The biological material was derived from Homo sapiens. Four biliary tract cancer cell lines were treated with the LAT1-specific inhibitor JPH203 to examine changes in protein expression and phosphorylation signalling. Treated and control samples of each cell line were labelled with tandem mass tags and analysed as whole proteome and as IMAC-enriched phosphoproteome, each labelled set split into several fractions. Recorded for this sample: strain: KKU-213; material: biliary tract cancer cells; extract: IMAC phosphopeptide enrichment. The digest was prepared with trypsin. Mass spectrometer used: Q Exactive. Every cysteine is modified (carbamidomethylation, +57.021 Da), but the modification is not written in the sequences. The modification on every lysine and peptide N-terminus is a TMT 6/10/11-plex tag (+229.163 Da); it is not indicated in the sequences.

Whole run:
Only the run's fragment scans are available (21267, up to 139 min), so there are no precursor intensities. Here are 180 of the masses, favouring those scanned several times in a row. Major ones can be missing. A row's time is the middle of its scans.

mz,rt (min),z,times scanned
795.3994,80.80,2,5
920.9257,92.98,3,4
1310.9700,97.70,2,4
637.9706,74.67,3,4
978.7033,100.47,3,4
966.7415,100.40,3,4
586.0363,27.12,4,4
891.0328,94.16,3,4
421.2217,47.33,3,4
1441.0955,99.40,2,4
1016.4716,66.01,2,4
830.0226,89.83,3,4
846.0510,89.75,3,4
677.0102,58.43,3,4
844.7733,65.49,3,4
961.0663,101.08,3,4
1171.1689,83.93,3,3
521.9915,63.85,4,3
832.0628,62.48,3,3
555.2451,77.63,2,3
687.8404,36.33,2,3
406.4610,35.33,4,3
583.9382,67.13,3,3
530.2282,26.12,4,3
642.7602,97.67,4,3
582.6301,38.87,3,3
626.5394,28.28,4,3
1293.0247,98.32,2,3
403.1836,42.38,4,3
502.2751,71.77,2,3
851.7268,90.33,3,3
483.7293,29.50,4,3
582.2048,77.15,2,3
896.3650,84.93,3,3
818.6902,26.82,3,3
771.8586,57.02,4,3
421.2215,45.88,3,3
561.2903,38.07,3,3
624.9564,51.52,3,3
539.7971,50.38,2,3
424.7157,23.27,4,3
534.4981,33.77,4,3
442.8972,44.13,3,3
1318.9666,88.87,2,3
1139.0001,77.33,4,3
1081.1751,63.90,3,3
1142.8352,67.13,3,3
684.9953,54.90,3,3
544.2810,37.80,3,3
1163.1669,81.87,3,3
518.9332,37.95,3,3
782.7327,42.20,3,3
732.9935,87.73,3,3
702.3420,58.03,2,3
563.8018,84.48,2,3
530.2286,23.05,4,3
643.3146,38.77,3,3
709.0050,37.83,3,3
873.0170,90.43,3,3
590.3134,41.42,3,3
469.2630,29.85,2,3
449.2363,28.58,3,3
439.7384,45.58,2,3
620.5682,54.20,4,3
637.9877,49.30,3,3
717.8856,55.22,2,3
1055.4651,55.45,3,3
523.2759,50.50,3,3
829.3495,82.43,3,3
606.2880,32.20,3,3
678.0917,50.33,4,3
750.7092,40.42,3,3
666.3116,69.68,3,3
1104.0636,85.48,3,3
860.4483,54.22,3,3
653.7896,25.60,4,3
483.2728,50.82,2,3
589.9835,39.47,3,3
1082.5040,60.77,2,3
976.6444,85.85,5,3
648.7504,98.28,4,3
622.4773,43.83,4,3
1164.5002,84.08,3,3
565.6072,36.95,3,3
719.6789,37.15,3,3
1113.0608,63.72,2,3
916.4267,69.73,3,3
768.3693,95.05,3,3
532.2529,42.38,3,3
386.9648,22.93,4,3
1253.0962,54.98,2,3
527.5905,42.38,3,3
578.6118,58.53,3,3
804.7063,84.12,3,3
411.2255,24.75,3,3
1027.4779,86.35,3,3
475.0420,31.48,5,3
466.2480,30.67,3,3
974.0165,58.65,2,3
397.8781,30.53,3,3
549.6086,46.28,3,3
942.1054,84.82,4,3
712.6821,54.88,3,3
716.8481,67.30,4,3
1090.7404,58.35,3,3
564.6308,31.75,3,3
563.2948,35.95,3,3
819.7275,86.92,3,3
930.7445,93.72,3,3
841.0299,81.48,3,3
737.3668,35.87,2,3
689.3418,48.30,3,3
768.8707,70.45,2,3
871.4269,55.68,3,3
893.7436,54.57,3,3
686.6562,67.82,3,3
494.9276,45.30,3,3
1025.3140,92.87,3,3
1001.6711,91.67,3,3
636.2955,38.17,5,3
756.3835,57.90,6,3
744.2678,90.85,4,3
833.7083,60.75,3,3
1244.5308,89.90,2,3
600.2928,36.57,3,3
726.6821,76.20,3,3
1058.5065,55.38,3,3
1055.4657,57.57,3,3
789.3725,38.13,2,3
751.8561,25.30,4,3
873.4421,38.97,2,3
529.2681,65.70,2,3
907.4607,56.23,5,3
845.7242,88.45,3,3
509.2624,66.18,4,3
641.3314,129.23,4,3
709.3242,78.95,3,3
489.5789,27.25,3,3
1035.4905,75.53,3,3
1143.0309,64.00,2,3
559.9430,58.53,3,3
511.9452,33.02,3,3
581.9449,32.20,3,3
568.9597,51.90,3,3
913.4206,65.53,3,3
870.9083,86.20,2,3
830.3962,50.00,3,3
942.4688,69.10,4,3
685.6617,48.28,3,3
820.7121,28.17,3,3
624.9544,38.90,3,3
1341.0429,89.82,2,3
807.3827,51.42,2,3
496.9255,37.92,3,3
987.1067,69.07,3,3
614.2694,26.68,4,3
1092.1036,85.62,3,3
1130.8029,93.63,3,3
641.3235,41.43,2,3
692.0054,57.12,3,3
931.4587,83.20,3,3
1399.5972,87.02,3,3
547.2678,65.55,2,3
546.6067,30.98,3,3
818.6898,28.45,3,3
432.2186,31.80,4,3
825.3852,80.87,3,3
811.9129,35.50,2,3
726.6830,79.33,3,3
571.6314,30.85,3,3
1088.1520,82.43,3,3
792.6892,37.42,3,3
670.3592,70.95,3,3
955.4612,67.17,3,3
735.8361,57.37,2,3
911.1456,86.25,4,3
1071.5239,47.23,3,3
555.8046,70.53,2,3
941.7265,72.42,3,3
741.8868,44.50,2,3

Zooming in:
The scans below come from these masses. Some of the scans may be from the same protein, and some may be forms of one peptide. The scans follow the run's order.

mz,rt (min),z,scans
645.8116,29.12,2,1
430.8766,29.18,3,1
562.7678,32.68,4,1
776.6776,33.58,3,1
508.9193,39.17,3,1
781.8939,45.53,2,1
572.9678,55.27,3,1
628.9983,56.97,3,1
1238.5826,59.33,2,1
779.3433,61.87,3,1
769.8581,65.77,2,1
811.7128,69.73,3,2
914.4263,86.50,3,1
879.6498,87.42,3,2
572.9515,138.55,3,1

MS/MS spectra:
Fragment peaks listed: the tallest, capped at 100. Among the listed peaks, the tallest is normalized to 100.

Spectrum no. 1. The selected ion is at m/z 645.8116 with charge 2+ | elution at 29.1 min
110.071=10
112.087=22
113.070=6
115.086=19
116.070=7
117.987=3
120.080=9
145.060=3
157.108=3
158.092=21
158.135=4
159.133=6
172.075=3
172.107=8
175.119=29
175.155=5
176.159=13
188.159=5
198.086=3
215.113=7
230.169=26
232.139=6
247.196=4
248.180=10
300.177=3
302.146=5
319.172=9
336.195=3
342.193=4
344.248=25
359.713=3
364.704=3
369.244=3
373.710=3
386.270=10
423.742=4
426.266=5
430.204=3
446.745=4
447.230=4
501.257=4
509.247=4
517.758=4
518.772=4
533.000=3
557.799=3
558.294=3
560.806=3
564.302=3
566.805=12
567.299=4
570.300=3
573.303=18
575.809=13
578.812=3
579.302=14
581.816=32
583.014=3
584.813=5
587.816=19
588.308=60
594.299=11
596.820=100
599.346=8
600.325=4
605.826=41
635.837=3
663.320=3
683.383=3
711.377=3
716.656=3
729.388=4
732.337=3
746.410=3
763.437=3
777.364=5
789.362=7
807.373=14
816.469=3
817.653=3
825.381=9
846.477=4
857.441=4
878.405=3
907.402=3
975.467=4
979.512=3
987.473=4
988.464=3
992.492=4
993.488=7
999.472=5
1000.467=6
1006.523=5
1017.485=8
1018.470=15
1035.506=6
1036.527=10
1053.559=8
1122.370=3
Ranked matches:
1) RGSS[Phospho]FQSGR [probable]
2) RGS[Phospho]SFQSGR [unlikely]
These differ only in where the modification sits.
From: Exocyst complex component 2 (EXOC2, Q96KP1)
What each peak is (best match): 175.119 y1; 232.139 y2; 319.172 y3; 447.230 y4; 594.299 y5; 386.270 b1; 157.108 y1-H2O; 158.092 y1-NH3; 215.113 y2-NH3; 302.146 y3-NH3; 430.204 y4-NH3; 663.320 y6-H3PO4; 807.373 y8-H3PO4; 426.266 b2-NH3; 599.346 b4-H3PO4; 300.177 b4-H3PO4++; 746.410 b5-H3PO4; 373.710 b5-H3PO4++; 596.820 precursor-H3PO4++; 112.087 imm(R-NH3); 120.080 imm(F); 230.169 whole tag

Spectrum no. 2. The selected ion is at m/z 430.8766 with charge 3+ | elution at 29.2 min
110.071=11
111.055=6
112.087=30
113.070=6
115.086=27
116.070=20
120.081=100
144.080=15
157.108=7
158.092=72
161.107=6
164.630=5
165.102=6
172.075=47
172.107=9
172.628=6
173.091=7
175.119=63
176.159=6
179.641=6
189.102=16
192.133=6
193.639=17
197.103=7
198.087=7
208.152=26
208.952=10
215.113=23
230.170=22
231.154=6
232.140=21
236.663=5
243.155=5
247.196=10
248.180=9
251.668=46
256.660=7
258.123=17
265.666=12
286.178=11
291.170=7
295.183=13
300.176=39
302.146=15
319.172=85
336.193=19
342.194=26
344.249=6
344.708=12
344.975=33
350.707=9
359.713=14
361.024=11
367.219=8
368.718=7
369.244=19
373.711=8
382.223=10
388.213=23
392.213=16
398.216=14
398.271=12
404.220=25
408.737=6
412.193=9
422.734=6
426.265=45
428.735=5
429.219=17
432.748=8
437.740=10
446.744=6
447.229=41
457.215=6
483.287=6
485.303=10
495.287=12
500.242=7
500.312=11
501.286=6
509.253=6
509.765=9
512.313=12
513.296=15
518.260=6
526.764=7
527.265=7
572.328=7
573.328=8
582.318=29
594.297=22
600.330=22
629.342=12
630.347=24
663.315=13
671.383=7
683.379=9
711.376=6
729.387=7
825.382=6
The same neutral mass as scan 1, in a different charge state and at about the same time. The peaks in common include scan 1's y1, y2, y3, y4 and y5.
Ranked matches:
1) RGSS[Phospho]FQSGR [probable]
2) RGS[Phospho]SFQSGR [unlikely]
These differ only in where the modification sits.
From: Exocyst complex component 2 (EXOC2, Q96KP1)
What each peak is (best match): 175.119 y1; 232.140 y2; 319.172 y3; 447.229 y4; 594.297 y5; 193.639 b1++; 265.666 b3++; 157.108 y1-H2O; 158.092 y1-NH3; 215.113 y2-NH3; 302.146 y3-NH3; 429.219 y4-H2O; 663.315 y6-H3PO4; 426.265 b2-NH3; 512.313 b3-H2O; 513.296 b3-NH3; 256.660 b3-H2O++; 300.176 b4-H3PO4++; 373.711 b5-H3PO4++; 437.740 b6-H3PO4++; 509.765 b8-H3PO4++; 398.216 precursor-H3PO4+++; 112.087 imm(R-NH3); 120.081 imm(F); 230.170 whole tag

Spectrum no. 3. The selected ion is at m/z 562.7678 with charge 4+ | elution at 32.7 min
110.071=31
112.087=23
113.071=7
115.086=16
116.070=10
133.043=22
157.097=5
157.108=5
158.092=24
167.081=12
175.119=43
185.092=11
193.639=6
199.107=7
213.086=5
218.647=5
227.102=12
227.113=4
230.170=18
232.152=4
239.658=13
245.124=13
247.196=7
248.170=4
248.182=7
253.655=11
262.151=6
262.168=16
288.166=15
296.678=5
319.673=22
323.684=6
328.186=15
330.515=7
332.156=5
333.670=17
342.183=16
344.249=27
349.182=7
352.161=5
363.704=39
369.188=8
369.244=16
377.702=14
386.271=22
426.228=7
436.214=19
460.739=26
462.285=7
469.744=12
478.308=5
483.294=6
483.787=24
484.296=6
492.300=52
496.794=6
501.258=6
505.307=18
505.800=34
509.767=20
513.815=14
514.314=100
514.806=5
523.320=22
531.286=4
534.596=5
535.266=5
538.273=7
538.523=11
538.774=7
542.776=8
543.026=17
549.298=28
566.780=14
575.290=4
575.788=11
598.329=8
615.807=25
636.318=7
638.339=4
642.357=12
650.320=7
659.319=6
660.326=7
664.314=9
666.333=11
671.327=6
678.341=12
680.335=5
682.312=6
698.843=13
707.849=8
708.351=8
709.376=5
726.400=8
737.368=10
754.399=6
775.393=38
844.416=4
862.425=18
Ranked matches:
1) RHCAPS[Phospho]PDRSPELSSSR [confident]
From: RNA-binding protein 15 (RBM15, Q96T37)
What each peak is: 175.119 y1; 262.151 y2; 349.182 y3; 436.214 y4; 549.298 y5; 678.341 y6; 775.393 y7; 862.425 y8; 509.767 y9++; 615.807 y11++; 386.271 b1; 193.639 b1++; 262.168 b2++; 342.183 b3++; 754.399 b4; 377.702 b4++; 426.228 b5++; 157.108 y1-H2O; 158.092 y1-NH3; 245.124 y2-NH3; 332.156 y3-NH3; 531.286 y5-H2O; 660.326 y6-H2O; 844.416 y8-H2O; 501.258 y9-NH3++; 650.320 y12-H3PO4++; 698.843 y13-H3PO4++; 253.655 b2-NH3++; 666.333 b3-NH3; 333.670 b3-NH3++; 737.368 b4-NH3; 369.188 b4-NH3++; 460.739 b6-H3PO4++; 566.780 b8-H3PO4++; 726.400 a4; 538.273 precursor-H3PO4++++; 682.312 int. PDRSPE; 110.071 imm(H); 112.087 imm(R-NH3); 133.043 imm(C(cam)); 230.170 whole tag; 538.523 precursor-H3PO4++++ M+1; 538.774 precursor-H3PO4++++ M+2

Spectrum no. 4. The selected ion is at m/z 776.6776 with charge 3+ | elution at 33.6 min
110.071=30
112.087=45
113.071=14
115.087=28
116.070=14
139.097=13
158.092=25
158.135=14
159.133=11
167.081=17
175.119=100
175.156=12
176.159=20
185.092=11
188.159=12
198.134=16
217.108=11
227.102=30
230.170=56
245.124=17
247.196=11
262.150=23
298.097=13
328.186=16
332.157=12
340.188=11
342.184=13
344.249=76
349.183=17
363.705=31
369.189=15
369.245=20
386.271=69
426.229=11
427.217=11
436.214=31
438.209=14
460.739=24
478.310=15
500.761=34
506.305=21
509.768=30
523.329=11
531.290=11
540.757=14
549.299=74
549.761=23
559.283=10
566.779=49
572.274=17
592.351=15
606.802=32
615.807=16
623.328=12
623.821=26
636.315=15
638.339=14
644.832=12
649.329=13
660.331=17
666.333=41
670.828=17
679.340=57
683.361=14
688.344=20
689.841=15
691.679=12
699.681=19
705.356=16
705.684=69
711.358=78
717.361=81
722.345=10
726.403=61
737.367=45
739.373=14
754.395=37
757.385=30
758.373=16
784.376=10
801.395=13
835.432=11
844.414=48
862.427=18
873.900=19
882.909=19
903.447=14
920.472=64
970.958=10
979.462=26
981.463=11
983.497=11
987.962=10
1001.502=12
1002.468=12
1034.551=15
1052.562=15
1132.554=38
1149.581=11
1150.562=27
Compared with scan 3, this peptide measures about 79.97 Da heavier. Recurring here: scan 3's b1, b3++, b4, b5++, y1, y2 and y3.
Ranked matches:
1) RHCAPS[Phospho]PDRSPELS[Phospho]SSR [likely]
2) RHCAPS[Phospho]PDRS[Phospho]PELSSSR [unlikely]
3) RHCAPS[Phospho]PDRSPELSS[Phospho]SR [unlikely]
These differ only in where the modification sits.
From: RNA-binding protein 15 (RBM15, Q96T37)
What each peak is (best match): 175.119 y1; 262.150 y2; 349.183 y3; 386.271 b1; 523.329 b2; 683.361 b3; 342.184 b3++; 754.395 b4; 426.229 b5++; 158.092 y1-NH3; 245.124 y2-NH3; 332.157 y3-NH3; 531.290 y5-H3PO4; 660.331 y6-H3PO4; 757.385 y7-H3PO4; 844.414 y8-H3PO4; 500.761 y9-H3PO4++; 606.802 y11-H3PO4++; 506.305 b2-NH3; 666.333 b3-NH3; 737.367 b4-NH3; 369.189 b4-NH3++; 920.472 b6-H3PO4; 460.739 b6-H3PO4++; 1132.554 b8-H3PO4; 566.779 b8-H3PO4++; 644.832 b9-H3PO4++; 688.344 b10-H3PO4++; 801.395 b12-H3PO4++; 726.403 a4; 340.188 int. PEL; 427.217 int. SPEL; 110.071 imm(H); 112.087 imm(R-NH3); 230.170 whole tag

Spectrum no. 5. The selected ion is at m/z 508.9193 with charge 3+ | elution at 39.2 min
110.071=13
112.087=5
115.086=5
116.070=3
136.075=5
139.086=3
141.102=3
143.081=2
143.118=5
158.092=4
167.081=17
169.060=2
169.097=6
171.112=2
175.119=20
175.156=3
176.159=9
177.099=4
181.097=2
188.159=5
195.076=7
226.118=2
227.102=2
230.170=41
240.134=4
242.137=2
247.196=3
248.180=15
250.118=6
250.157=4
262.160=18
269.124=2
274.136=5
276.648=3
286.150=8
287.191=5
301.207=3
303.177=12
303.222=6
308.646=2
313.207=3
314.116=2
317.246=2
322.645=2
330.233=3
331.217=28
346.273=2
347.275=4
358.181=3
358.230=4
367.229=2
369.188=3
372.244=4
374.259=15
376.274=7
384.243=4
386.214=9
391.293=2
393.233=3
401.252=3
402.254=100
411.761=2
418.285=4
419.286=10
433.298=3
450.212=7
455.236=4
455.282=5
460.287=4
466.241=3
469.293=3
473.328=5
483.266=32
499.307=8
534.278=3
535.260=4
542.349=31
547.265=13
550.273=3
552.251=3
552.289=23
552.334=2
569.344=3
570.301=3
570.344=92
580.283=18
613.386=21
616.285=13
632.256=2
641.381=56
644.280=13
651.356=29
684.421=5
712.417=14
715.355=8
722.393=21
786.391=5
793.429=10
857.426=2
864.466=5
Ranked matches:
1) TAPAAAVS[Phospho]PM[Oxidation]QR [confident]
From: Cytospin-B (SPECC1, Q5M775)
What each peak is: 175.119 y1; 303.177 y2; 450.212 y3; 547.265 y4; 274.136 y4++; 331.217 b1; 402.254 b2; 499.307 b3; 570.344 b4; 641.381 b5; 712.417 b6; 158.092 y1-NH3; 286.150 y2-NH3; 386.214 y3-CH4SO; 483.266 y4-CH4SO; 242.137 y4-CH4SO++; 616.285 y5-H3PO4; 308.646 y5-H3PO4++; 715.355 y6-H3PO4; 358.181 y6-H3PO4++; 786.391 y7-H3PO4; 857.426 y8-H3PO4; 384.243 b2-H2O; 552.334 b4-H2O; 303.222 a1; 374.259 a2; 542.349 a4; 613.386 a5; 684.421 a6; 115.086 int. AA-CO; 141.102 int. AP-CO; 143.081 int. AA; 143.118 int. AV-CO; 169.097 int. AP; 171.112 int. AV; 240.134 int. APA; 112.087 imm(R-NH3); 230.170 whole tag

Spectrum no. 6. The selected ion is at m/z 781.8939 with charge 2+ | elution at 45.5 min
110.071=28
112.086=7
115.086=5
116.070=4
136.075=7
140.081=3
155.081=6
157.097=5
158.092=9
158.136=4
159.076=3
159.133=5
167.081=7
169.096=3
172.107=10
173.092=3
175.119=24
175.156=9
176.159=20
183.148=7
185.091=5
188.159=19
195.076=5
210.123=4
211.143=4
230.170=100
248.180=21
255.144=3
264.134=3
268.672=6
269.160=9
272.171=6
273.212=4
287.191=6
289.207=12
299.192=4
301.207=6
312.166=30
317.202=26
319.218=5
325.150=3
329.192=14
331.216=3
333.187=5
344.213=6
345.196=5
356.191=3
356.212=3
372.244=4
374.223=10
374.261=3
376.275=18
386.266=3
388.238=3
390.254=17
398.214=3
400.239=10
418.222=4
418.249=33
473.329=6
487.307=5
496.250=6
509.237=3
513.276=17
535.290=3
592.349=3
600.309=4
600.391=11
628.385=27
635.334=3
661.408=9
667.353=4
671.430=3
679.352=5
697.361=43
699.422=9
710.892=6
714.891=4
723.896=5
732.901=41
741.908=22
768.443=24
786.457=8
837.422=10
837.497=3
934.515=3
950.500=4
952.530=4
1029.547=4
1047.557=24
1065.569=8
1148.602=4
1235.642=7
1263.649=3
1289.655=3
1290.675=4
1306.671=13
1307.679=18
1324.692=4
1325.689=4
Ranked matches:
1) STPLAS[Phospho]PSPSPGR [confident]
From: Protein ELYS (AHCTF1, Q8WYP5)
What each peak is: 175.119 y1; 329.192 y3; 513.276 y5; 600.309 y6; 697.361 y7; 317.202 b1; 418.249 b2; 628.385 b4; 699.422 b5; 158.092 y1-NH3; 312.166 y3-NH3; 398.214 y4-H2O; 496.250 y5-NH3; 679.352 y7-H2O; 837.422 y9-H3PO4; 950.500 y10-H3PO4; 1047.557 y11-H3PO4; 1148.602 y12-H3PO4; 400.239 b2-H2O; 768.443 b6-H3PO4; 952.530 b8-H3PO4; 1290.675 b12-H3PO4; 289.207 a1; 390.254 a2; 487.307 a3; 600.391 a4; 671.430 a5; 732.901 precursor-H3PO4++; 155.081 int. PG; 157.097 int. PS-CO; 167.081 int. PS-H2O; 183.148 int. PL-CO; 185.091 int. PS; 211.143 int. PL; 112.086 imm(R-NH3); 230.170 whole tag

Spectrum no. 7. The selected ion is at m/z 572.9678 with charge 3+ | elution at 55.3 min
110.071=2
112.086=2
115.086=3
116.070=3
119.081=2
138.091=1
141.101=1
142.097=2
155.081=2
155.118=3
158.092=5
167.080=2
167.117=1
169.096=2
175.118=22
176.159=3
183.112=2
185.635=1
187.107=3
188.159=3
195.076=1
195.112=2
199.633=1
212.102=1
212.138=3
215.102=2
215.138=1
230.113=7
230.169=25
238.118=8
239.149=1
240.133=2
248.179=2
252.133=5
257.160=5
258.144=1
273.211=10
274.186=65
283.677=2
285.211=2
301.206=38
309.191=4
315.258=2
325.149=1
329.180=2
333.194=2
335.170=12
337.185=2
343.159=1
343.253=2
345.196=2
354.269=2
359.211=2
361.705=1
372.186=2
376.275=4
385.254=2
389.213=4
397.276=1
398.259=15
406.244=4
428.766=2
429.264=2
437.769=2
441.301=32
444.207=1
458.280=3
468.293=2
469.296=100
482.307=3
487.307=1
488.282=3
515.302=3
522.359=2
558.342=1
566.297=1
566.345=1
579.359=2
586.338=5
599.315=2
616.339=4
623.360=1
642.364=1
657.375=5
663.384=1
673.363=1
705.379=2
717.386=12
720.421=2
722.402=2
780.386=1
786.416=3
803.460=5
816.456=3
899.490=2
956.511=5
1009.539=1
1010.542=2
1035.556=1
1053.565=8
Ranked matches:
1) APAPPGT[Phospho]VTQVDVR [confident]
From: Epidermal growth factor receptor kinase substrate 8 (EPS8, Q12929)
What each peak is: 175.118 y1; 274.186 y2; 389.213 y3; 195.112 y3++; 488.282 y4; 616.339 y5; 717.386 y6; 816.456 y7; 301.206 b1; 398.259 b2; 469.296 b3; 566.345 b4; 720.421 b6; 158.092 y1-NH3; 257.160 y2-NH3; 372.186 y3-NH3; 599.315 y5-NH3; 899.490 y8-H3PO4; 956.511 y9-H3PO4; 1053.565 y10-H3PO4; 803.460 b7-H3PO4; 273.211 a1; 441.301 a3; 141.101 int. PA-CO; 155.081 int. PG; 169.096 int. PA; 187.107 int. VD-CO; 212.102 int. TQ-H2O; 215.102 int. VD; 230.113 int. TQ; 252.133 int. PPG; 329.180 int. VTQ; 343.159 int. QVD; 444.207 int. TQVD; 112.086 imm(R-NH3); 230.169 whole tag

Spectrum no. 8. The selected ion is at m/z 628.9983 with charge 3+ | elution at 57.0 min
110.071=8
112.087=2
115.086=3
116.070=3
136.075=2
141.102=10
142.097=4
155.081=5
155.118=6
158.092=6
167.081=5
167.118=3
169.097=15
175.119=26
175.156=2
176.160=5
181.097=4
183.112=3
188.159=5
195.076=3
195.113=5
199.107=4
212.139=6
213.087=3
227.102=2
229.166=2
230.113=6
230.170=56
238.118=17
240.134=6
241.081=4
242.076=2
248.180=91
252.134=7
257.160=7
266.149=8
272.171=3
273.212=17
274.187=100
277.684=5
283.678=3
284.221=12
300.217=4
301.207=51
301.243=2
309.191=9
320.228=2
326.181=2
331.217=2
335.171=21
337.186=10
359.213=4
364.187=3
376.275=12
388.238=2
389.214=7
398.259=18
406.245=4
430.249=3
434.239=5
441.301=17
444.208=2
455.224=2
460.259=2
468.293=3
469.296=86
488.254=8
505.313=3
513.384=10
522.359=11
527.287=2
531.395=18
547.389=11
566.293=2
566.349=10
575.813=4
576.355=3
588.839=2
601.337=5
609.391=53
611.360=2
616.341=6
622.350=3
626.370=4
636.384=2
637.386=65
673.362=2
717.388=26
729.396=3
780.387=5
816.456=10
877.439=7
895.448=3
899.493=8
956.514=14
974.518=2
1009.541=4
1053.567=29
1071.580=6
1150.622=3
Compared with scan 7, the neutral mass is about 168.09 Da heavier. Recurring here: that scan's b4, y1, y2, y3, y3++, y5, y6 and y7.
Ranked matches:
1) APAPAPPGT[Phospho]VTQVDVR [confident]
From: Epidermal growth factor receptor kinase substrate 8 (EPS8, Q12929)
What each peak is: 175.119 y1; 274.187 y2; 389.214 y3; 195.113 y3++; 616.341 y5; 717.388 y6; 816.456 y7; 301.207 b1; 398.259 b2; 469.296 b3; 566.349 b4; 637.386 b5; 158.092 y1-NH3; 257.160 y2-NH3; 899.493 y8-H3PO4; 956.514 y9-H3PO4; 1053.567 y10-H3PO4; 527.287 y10-H3PO4++; 1150.622 y11-H3PO4; 575.813 y11-H3PO4++; 273.212 a1; 441.301 a3; 609.391 a5; 141.102 int. PA-CO; 155.081 int. PG; 169.097 int. PA; 230.113 int. TQ; 240.134 int. APA; 252.134 int. PPG; 266.149 int. PAP; 337.186 int. PAPA; 434.239 int. PAPAP; 444.208 int. TQVD; 112.087 imm(R-NH3); 230.170 whole tag

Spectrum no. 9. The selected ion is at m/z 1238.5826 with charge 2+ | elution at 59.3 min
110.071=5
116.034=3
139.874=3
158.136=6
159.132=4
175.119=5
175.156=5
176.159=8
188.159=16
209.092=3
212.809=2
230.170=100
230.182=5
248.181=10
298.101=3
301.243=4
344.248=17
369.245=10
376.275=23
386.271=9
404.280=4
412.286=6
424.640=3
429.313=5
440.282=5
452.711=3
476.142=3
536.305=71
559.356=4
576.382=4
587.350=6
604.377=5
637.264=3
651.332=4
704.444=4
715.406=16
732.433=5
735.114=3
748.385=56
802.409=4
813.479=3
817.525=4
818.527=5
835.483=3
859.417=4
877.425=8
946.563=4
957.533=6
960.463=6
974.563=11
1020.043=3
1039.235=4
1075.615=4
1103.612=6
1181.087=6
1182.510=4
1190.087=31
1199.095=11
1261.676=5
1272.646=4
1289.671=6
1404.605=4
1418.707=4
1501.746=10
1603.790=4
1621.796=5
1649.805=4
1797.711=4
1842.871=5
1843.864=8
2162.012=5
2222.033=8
Ranked matches:
1) RAFQLEEGEET[Phospho]EPDCK [confident]
From: Coilin (COIL, P38432)
What each peak is: 376.275 y1; 536.305 y2; 651.332 y3; 748.385 y4; 877.425 y5; 386.271 b1; 604.377 b3; 732.433 b4; 974.563 b6; 1103.612 b7; 1289.671 b9; 1418.707 b10; 859.417 y5-H2O; 960.463 y6-H3PO4; 1404.605 y10-H3PO4; 440.282 b2-NH3; 587.350 b3-NH3; 715.406 b4-NH3; 957.533 b6-NH3; 1272.646 b9-NH3; 1501.746 b11-H3PO4; 1842.871 b14-H3PO4; 429.313 a2; 576.382 a3; 704.444 a4; 946.563 a6; 1075.615 a7; 1261.676 a9; 230.170 whole tag; 1843.864 b14-H3PO4 M+1

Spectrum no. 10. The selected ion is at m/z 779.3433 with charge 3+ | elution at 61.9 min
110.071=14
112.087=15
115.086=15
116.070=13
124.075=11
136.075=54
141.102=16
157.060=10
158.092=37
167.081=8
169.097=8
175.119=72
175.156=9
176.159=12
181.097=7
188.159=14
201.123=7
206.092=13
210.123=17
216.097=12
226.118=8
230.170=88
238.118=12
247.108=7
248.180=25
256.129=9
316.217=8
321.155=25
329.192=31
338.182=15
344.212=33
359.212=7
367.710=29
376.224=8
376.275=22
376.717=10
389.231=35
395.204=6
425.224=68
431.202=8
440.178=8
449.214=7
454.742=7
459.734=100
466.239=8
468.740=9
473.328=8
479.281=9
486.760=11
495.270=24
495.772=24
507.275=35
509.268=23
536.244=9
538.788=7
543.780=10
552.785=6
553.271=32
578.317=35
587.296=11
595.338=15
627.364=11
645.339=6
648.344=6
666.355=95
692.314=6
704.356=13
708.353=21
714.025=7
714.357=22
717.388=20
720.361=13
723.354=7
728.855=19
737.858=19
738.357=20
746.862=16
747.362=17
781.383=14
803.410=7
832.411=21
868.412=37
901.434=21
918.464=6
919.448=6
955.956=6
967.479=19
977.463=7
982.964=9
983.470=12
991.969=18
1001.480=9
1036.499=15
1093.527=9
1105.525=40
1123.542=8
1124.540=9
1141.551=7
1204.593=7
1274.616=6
Ranked matches:
1) NYARDS[Phospho]VSS[Phospho]VSDISQYR [probable]
2) NYARDSVS[Phospho]S[Phospho]VSDISQYR [unlikely]
These differ only in where the modification sits.
From: Epidermal growth factor receptor kinase substrate 8 (EPS8, Q12929)
What each peak is (best match): 175.119 y1; 338.182 y2; 466.239 y3; 553.271 y4; 666.355 y5; 781.383 y6; 868.412 y7; 967.479 y8; 344.212 b1; 507.275 b2; 578.317 b3; 367.710 b4++; 425.224 b5++; 158.092 y1-NH3; 321.155 y2-NH3; 449.214 y3-NH3; 536.244 y4-NH3; 648.344 y5-H2O; 1036.499 y9-H3PO4; 1123.542 y10-H3PO4; 717.388 b4-NH3; 832.411 b5-NH3; 918.464 b6-H3PO4; 459.734 b6-H3PO4++; 509.268 b7-H3PO4++; 552.785 b8-H3PO4++; 316.217 a1; 479.281 a2; 201.123 int. IS; 216.097 int. SQ; 112.087 imm(R-NH3); 136.075 imm(Y); 230.170 whole tag; 1124.540 y10-H3PO4 M+1

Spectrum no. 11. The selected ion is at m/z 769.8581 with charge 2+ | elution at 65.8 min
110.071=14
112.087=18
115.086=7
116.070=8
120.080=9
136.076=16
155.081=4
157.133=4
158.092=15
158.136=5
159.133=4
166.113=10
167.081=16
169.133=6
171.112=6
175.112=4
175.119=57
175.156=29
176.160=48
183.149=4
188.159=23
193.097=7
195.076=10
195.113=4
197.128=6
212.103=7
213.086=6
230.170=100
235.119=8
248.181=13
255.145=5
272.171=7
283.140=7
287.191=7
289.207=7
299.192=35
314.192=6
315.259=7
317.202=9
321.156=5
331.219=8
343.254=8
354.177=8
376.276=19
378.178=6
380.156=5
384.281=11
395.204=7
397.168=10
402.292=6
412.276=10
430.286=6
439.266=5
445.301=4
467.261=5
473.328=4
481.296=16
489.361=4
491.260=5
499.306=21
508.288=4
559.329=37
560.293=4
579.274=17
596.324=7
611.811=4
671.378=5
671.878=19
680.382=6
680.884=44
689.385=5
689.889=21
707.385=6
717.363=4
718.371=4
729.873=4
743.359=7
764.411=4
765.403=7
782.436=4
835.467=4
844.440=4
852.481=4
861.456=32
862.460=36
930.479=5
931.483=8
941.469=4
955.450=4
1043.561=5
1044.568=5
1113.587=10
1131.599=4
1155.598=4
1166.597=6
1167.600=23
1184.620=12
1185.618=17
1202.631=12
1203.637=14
Ranked matches:
1) S[Phospho]LS[Phospho]PGGAALGYR at M+1 [confident]
From: RNA-binding protein 15 (RBM15, Q96T37)
What each peak is: 175.119 y1; 395.204 y3; 508.288 y4; 707.385 y7; 764.411 y8; 861.456 y9; 397.168 b1; 158.092 y1-NH3; 321.156 y2-NH3; 378.178 y3-NH3; 491.260 y4-NH3; 930.479 y10-H3PO4; 1043.561 y11-H3PO4; 412.276 b2-H3PO4; 579.274 b3-H3PO4; 112.087 imm(R-NH3); 136.076 imm(Y); 230.170 whole tag; 862.460 y9 M+1; 931.483 y10-H3PO4 M+1; 1044.568 y11-H3PO4 M+1

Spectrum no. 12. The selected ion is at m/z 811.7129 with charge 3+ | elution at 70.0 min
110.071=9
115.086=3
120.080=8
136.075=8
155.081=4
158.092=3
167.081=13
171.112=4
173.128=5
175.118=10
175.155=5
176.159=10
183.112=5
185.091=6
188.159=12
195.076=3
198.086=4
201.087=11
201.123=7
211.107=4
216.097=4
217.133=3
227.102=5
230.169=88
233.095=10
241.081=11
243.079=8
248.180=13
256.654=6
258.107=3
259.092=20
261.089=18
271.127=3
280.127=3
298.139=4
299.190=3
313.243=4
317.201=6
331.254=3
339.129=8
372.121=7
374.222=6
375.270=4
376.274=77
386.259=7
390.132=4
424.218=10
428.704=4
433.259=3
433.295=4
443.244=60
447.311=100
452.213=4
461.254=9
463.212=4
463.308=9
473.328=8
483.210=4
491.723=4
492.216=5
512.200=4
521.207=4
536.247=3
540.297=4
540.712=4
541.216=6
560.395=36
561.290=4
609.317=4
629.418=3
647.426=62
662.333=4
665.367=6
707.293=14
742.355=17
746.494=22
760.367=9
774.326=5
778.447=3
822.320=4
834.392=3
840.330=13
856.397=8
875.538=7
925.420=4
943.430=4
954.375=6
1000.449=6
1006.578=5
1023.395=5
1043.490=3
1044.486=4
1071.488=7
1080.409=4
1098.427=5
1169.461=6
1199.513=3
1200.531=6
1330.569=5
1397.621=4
Ranked matches:
1) SGS[Phospho]PSDNSGAEEMEVSLAK [confident]
From: RAC-alpha serine/threonine-protein kinase (AKT1, P31749)
What each peak is: 376.274 y1; 447.311 y2; 560.395 y3; 647.426 y4; 746.494 y5; 875.538 y6; 1006.578 y7; 317.201 b1; 374.222 b2; 541.216 b3; 840.330 b6; 954.375 b7; 1098.427 b9; 1169.461 b10; 629.418 y4-H2O; 443.244 b3-H3PO4; 540.297 b4-H3PO4; 707.293 b5-H2O; 742.355 b6-H3PO4; 822.320 b6-H2O; 856.397 b7-H3PO4; 943.430 b8-H3PO4; 1023.395 b8-H2O; 1000.449 b9-H3PO4; 1080.409 b9-H2O; 1071.488 b10-H3PO4; 1200.531 b11-H3PO4; 167.081 int. PS-H2O; 173.128 int. SL-CO; 183.112 int. SL-H2O; 185.091 int. PS; 198.086 int. SGA-H2O; 201.087 int. AE; 201.123 int. SL; 216.097 int. SGA; 233.095 int. EM-CO; 241.081 int. EE-H2O; 243.079 int. EM-H2O; 258.107 int. GAE; 259.092 int. EE; 261.089 int. EM; 372.121 int. EEM-H2O; 390.132 int. EEM; 230.169 whole tag

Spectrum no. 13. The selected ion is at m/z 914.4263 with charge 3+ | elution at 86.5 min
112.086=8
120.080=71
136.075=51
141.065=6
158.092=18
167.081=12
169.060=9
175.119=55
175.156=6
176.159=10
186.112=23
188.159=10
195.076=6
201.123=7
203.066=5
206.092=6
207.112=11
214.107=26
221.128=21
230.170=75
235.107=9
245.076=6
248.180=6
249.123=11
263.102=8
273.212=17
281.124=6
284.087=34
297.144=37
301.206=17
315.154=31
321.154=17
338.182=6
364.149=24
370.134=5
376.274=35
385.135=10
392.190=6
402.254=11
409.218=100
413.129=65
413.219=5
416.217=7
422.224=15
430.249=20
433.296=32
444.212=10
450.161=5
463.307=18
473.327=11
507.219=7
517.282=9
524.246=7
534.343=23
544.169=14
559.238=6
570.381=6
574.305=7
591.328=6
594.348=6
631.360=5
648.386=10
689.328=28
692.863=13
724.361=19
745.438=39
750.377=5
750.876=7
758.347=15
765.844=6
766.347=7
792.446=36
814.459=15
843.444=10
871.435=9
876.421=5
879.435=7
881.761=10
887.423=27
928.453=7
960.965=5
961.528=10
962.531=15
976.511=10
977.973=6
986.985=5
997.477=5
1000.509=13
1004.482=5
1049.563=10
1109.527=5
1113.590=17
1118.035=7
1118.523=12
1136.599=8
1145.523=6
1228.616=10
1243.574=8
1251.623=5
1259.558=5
Ranked matches:
1) AESGDS[Phospho]LGSEDRDLLYSIDAYR [probable]
From: Anillin (ANLN, Q9NQW6)
What each peak is: 175.119 y1; 338.182 y2; 409.218 y3; 524.246 y4; 724.361 y6; 887.423 y7; 444.212 y7++; 1000.509 y8; 1113.590 y9; 1228.616 y10; 692.863 y11++; 750.377 y12++; 301.206 b1; 430.249 b2; 517.282 b3; 574.305 b4; 689.328 b5; 158.092 y1-NH3; 321.154 y2-NH3; 392.190 y3-NH3; 507.219 y4-NH3; 977.973 y17-H3PO4++; 758.347 b6-H3PO4; 871.435 b7-H3PO4; 928.453 b8-H3PO4; 1259.558 b11-H3PO4; 765.844 b13-H3PO4++; 1118.035 b19-H3PO4++; 273.212 a1; 402.254 a2; 881.761 precursor-H3PO4+++; 112.086 imm(R-NH3); 136.075 imm(Y); 230.170 whole tag; 750.876 y12++ M+1; 766.347 b13-H3PO4++ M+1

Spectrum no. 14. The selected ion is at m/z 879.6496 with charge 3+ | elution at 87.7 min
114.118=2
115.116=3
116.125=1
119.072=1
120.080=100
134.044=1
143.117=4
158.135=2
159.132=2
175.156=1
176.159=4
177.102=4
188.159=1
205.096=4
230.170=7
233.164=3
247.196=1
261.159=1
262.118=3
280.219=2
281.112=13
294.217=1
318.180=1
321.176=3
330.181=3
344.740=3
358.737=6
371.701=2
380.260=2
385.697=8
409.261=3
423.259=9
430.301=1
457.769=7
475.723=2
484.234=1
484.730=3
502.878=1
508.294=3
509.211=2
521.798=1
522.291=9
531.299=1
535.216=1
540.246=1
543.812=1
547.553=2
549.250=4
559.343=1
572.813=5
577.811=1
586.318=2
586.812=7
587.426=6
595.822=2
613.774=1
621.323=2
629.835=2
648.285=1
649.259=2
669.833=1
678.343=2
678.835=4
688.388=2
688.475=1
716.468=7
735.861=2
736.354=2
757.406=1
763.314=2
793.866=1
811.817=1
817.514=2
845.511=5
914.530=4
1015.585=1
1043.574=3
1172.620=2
Ranked matches: not identified

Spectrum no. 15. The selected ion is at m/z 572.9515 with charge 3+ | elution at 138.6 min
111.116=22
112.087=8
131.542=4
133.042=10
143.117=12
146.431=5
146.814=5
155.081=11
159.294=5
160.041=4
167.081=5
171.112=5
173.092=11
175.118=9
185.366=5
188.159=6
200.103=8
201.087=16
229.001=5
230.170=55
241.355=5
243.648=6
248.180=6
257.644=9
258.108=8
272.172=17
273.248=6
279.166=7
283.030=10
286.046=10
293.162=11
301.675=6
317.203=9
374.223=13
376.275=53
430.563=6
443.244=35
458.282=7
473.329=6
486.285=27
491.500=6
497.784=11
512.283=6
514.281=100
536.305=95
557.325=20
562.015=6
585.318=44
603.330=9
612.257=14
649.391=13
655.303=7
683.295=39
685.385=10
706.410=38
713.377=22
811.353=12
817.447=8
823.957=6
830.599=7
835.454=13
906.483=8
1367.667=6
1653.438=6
Ranked matches:
1) SGS[Phospho]AAQAEGLCK [confident]
From: Dol-P-Man:Man(5)GlcNAc(2)-PP-Dol alpha-1,3-mannosyltransferase (ALG3, Q92685)
What each peak is: 376.275 y1; 536.305 y2; 649.391 y3; 706.410 y4; 835.454 y5; 906.483 y6; 317.203 b1; 374.223 b2; 612.257 b4; 683.295 b5; 811.353 b6; 817.447 y5-H2O; 443.244 b3-H3PO4; 514.281 b4-H3PO4; 585.318 b5-H3PO4; 713.377 b6-H3PO4; 655.303 a5; 143.117 int. GL-CO; 171.112 int. GL; 173.092 int. AE-CO; 200.103 int. AQ; 201.087 int. AE; 258.108 int. AEG; 133.042 imm(C(cam)); 230.170 whole tag

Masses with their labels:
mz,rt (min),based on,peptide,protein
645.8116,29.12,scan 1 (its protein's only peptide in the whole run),RGSS[Phospho]FQSGR (site uncertain),EXOC2 (rests on one peptide)
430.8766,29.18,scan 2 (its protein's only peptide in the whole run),RGSS[Phospho]FQSGR (site uncertain),EXOC2 (rests on one peptide)
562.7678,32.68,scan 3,RHCAPS[Phospho]PDRSPELSSSR,RBM15
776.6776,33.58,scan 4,RHCAPS[Phospho]PDRSPELS[Phospho]SSR (site uncertain),RBM15
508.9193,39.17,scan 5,TAPAAAVS[Phospho]PM[Oxidation]QR,SPECC1
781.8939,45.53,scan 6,STPLAS[Phospho]PSPSPGR,AHCTF1
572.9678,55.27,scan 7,APAPPGT[Phospho]VTQVDVR,EPS8
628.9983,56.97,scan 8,APAPAPPGT[Phospho]VTQVDVR,EPS8
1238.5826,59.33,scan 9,RAFQLEEGEET[Phospho]EPDCK,COIL
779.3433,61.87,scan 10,NYARDS[Phospho]VSS[Phospho]VSDISQYR (site uncertain),EPS8
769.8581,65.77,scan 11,S[Phospho]LS[Phospho]PGGAALGYR at M+1,RBM15
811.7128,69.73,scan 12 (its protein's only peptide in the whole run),SGS[Phospho]PSDNSGAEEMEVSLAK,AKT1 (rests on one peptide)
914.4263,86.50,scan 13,AESGDS[Phospho]LGSEDRDLLYSIDAYR,ANLN
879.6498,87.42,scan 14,unknown,-
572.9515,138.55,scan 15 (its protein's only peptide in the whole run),SGS[Phospho]AAQAEGLCK,ALG3 (rests on one peptide)

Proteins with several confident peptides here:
- Scans 3, 4 and 11: 2 peptides of RNA-binding protein 15 (RBM15, Q96T37). These scans cover residues 292-303 and 665-681 of its 977 residues.
- Scans 7, 8 and 10: 3 peptides of Epidermal growth factor receptor kinase substrate 8 (EPS8, Q12929). These scans cover residues 50-66 and 215-230 of its 822 residues.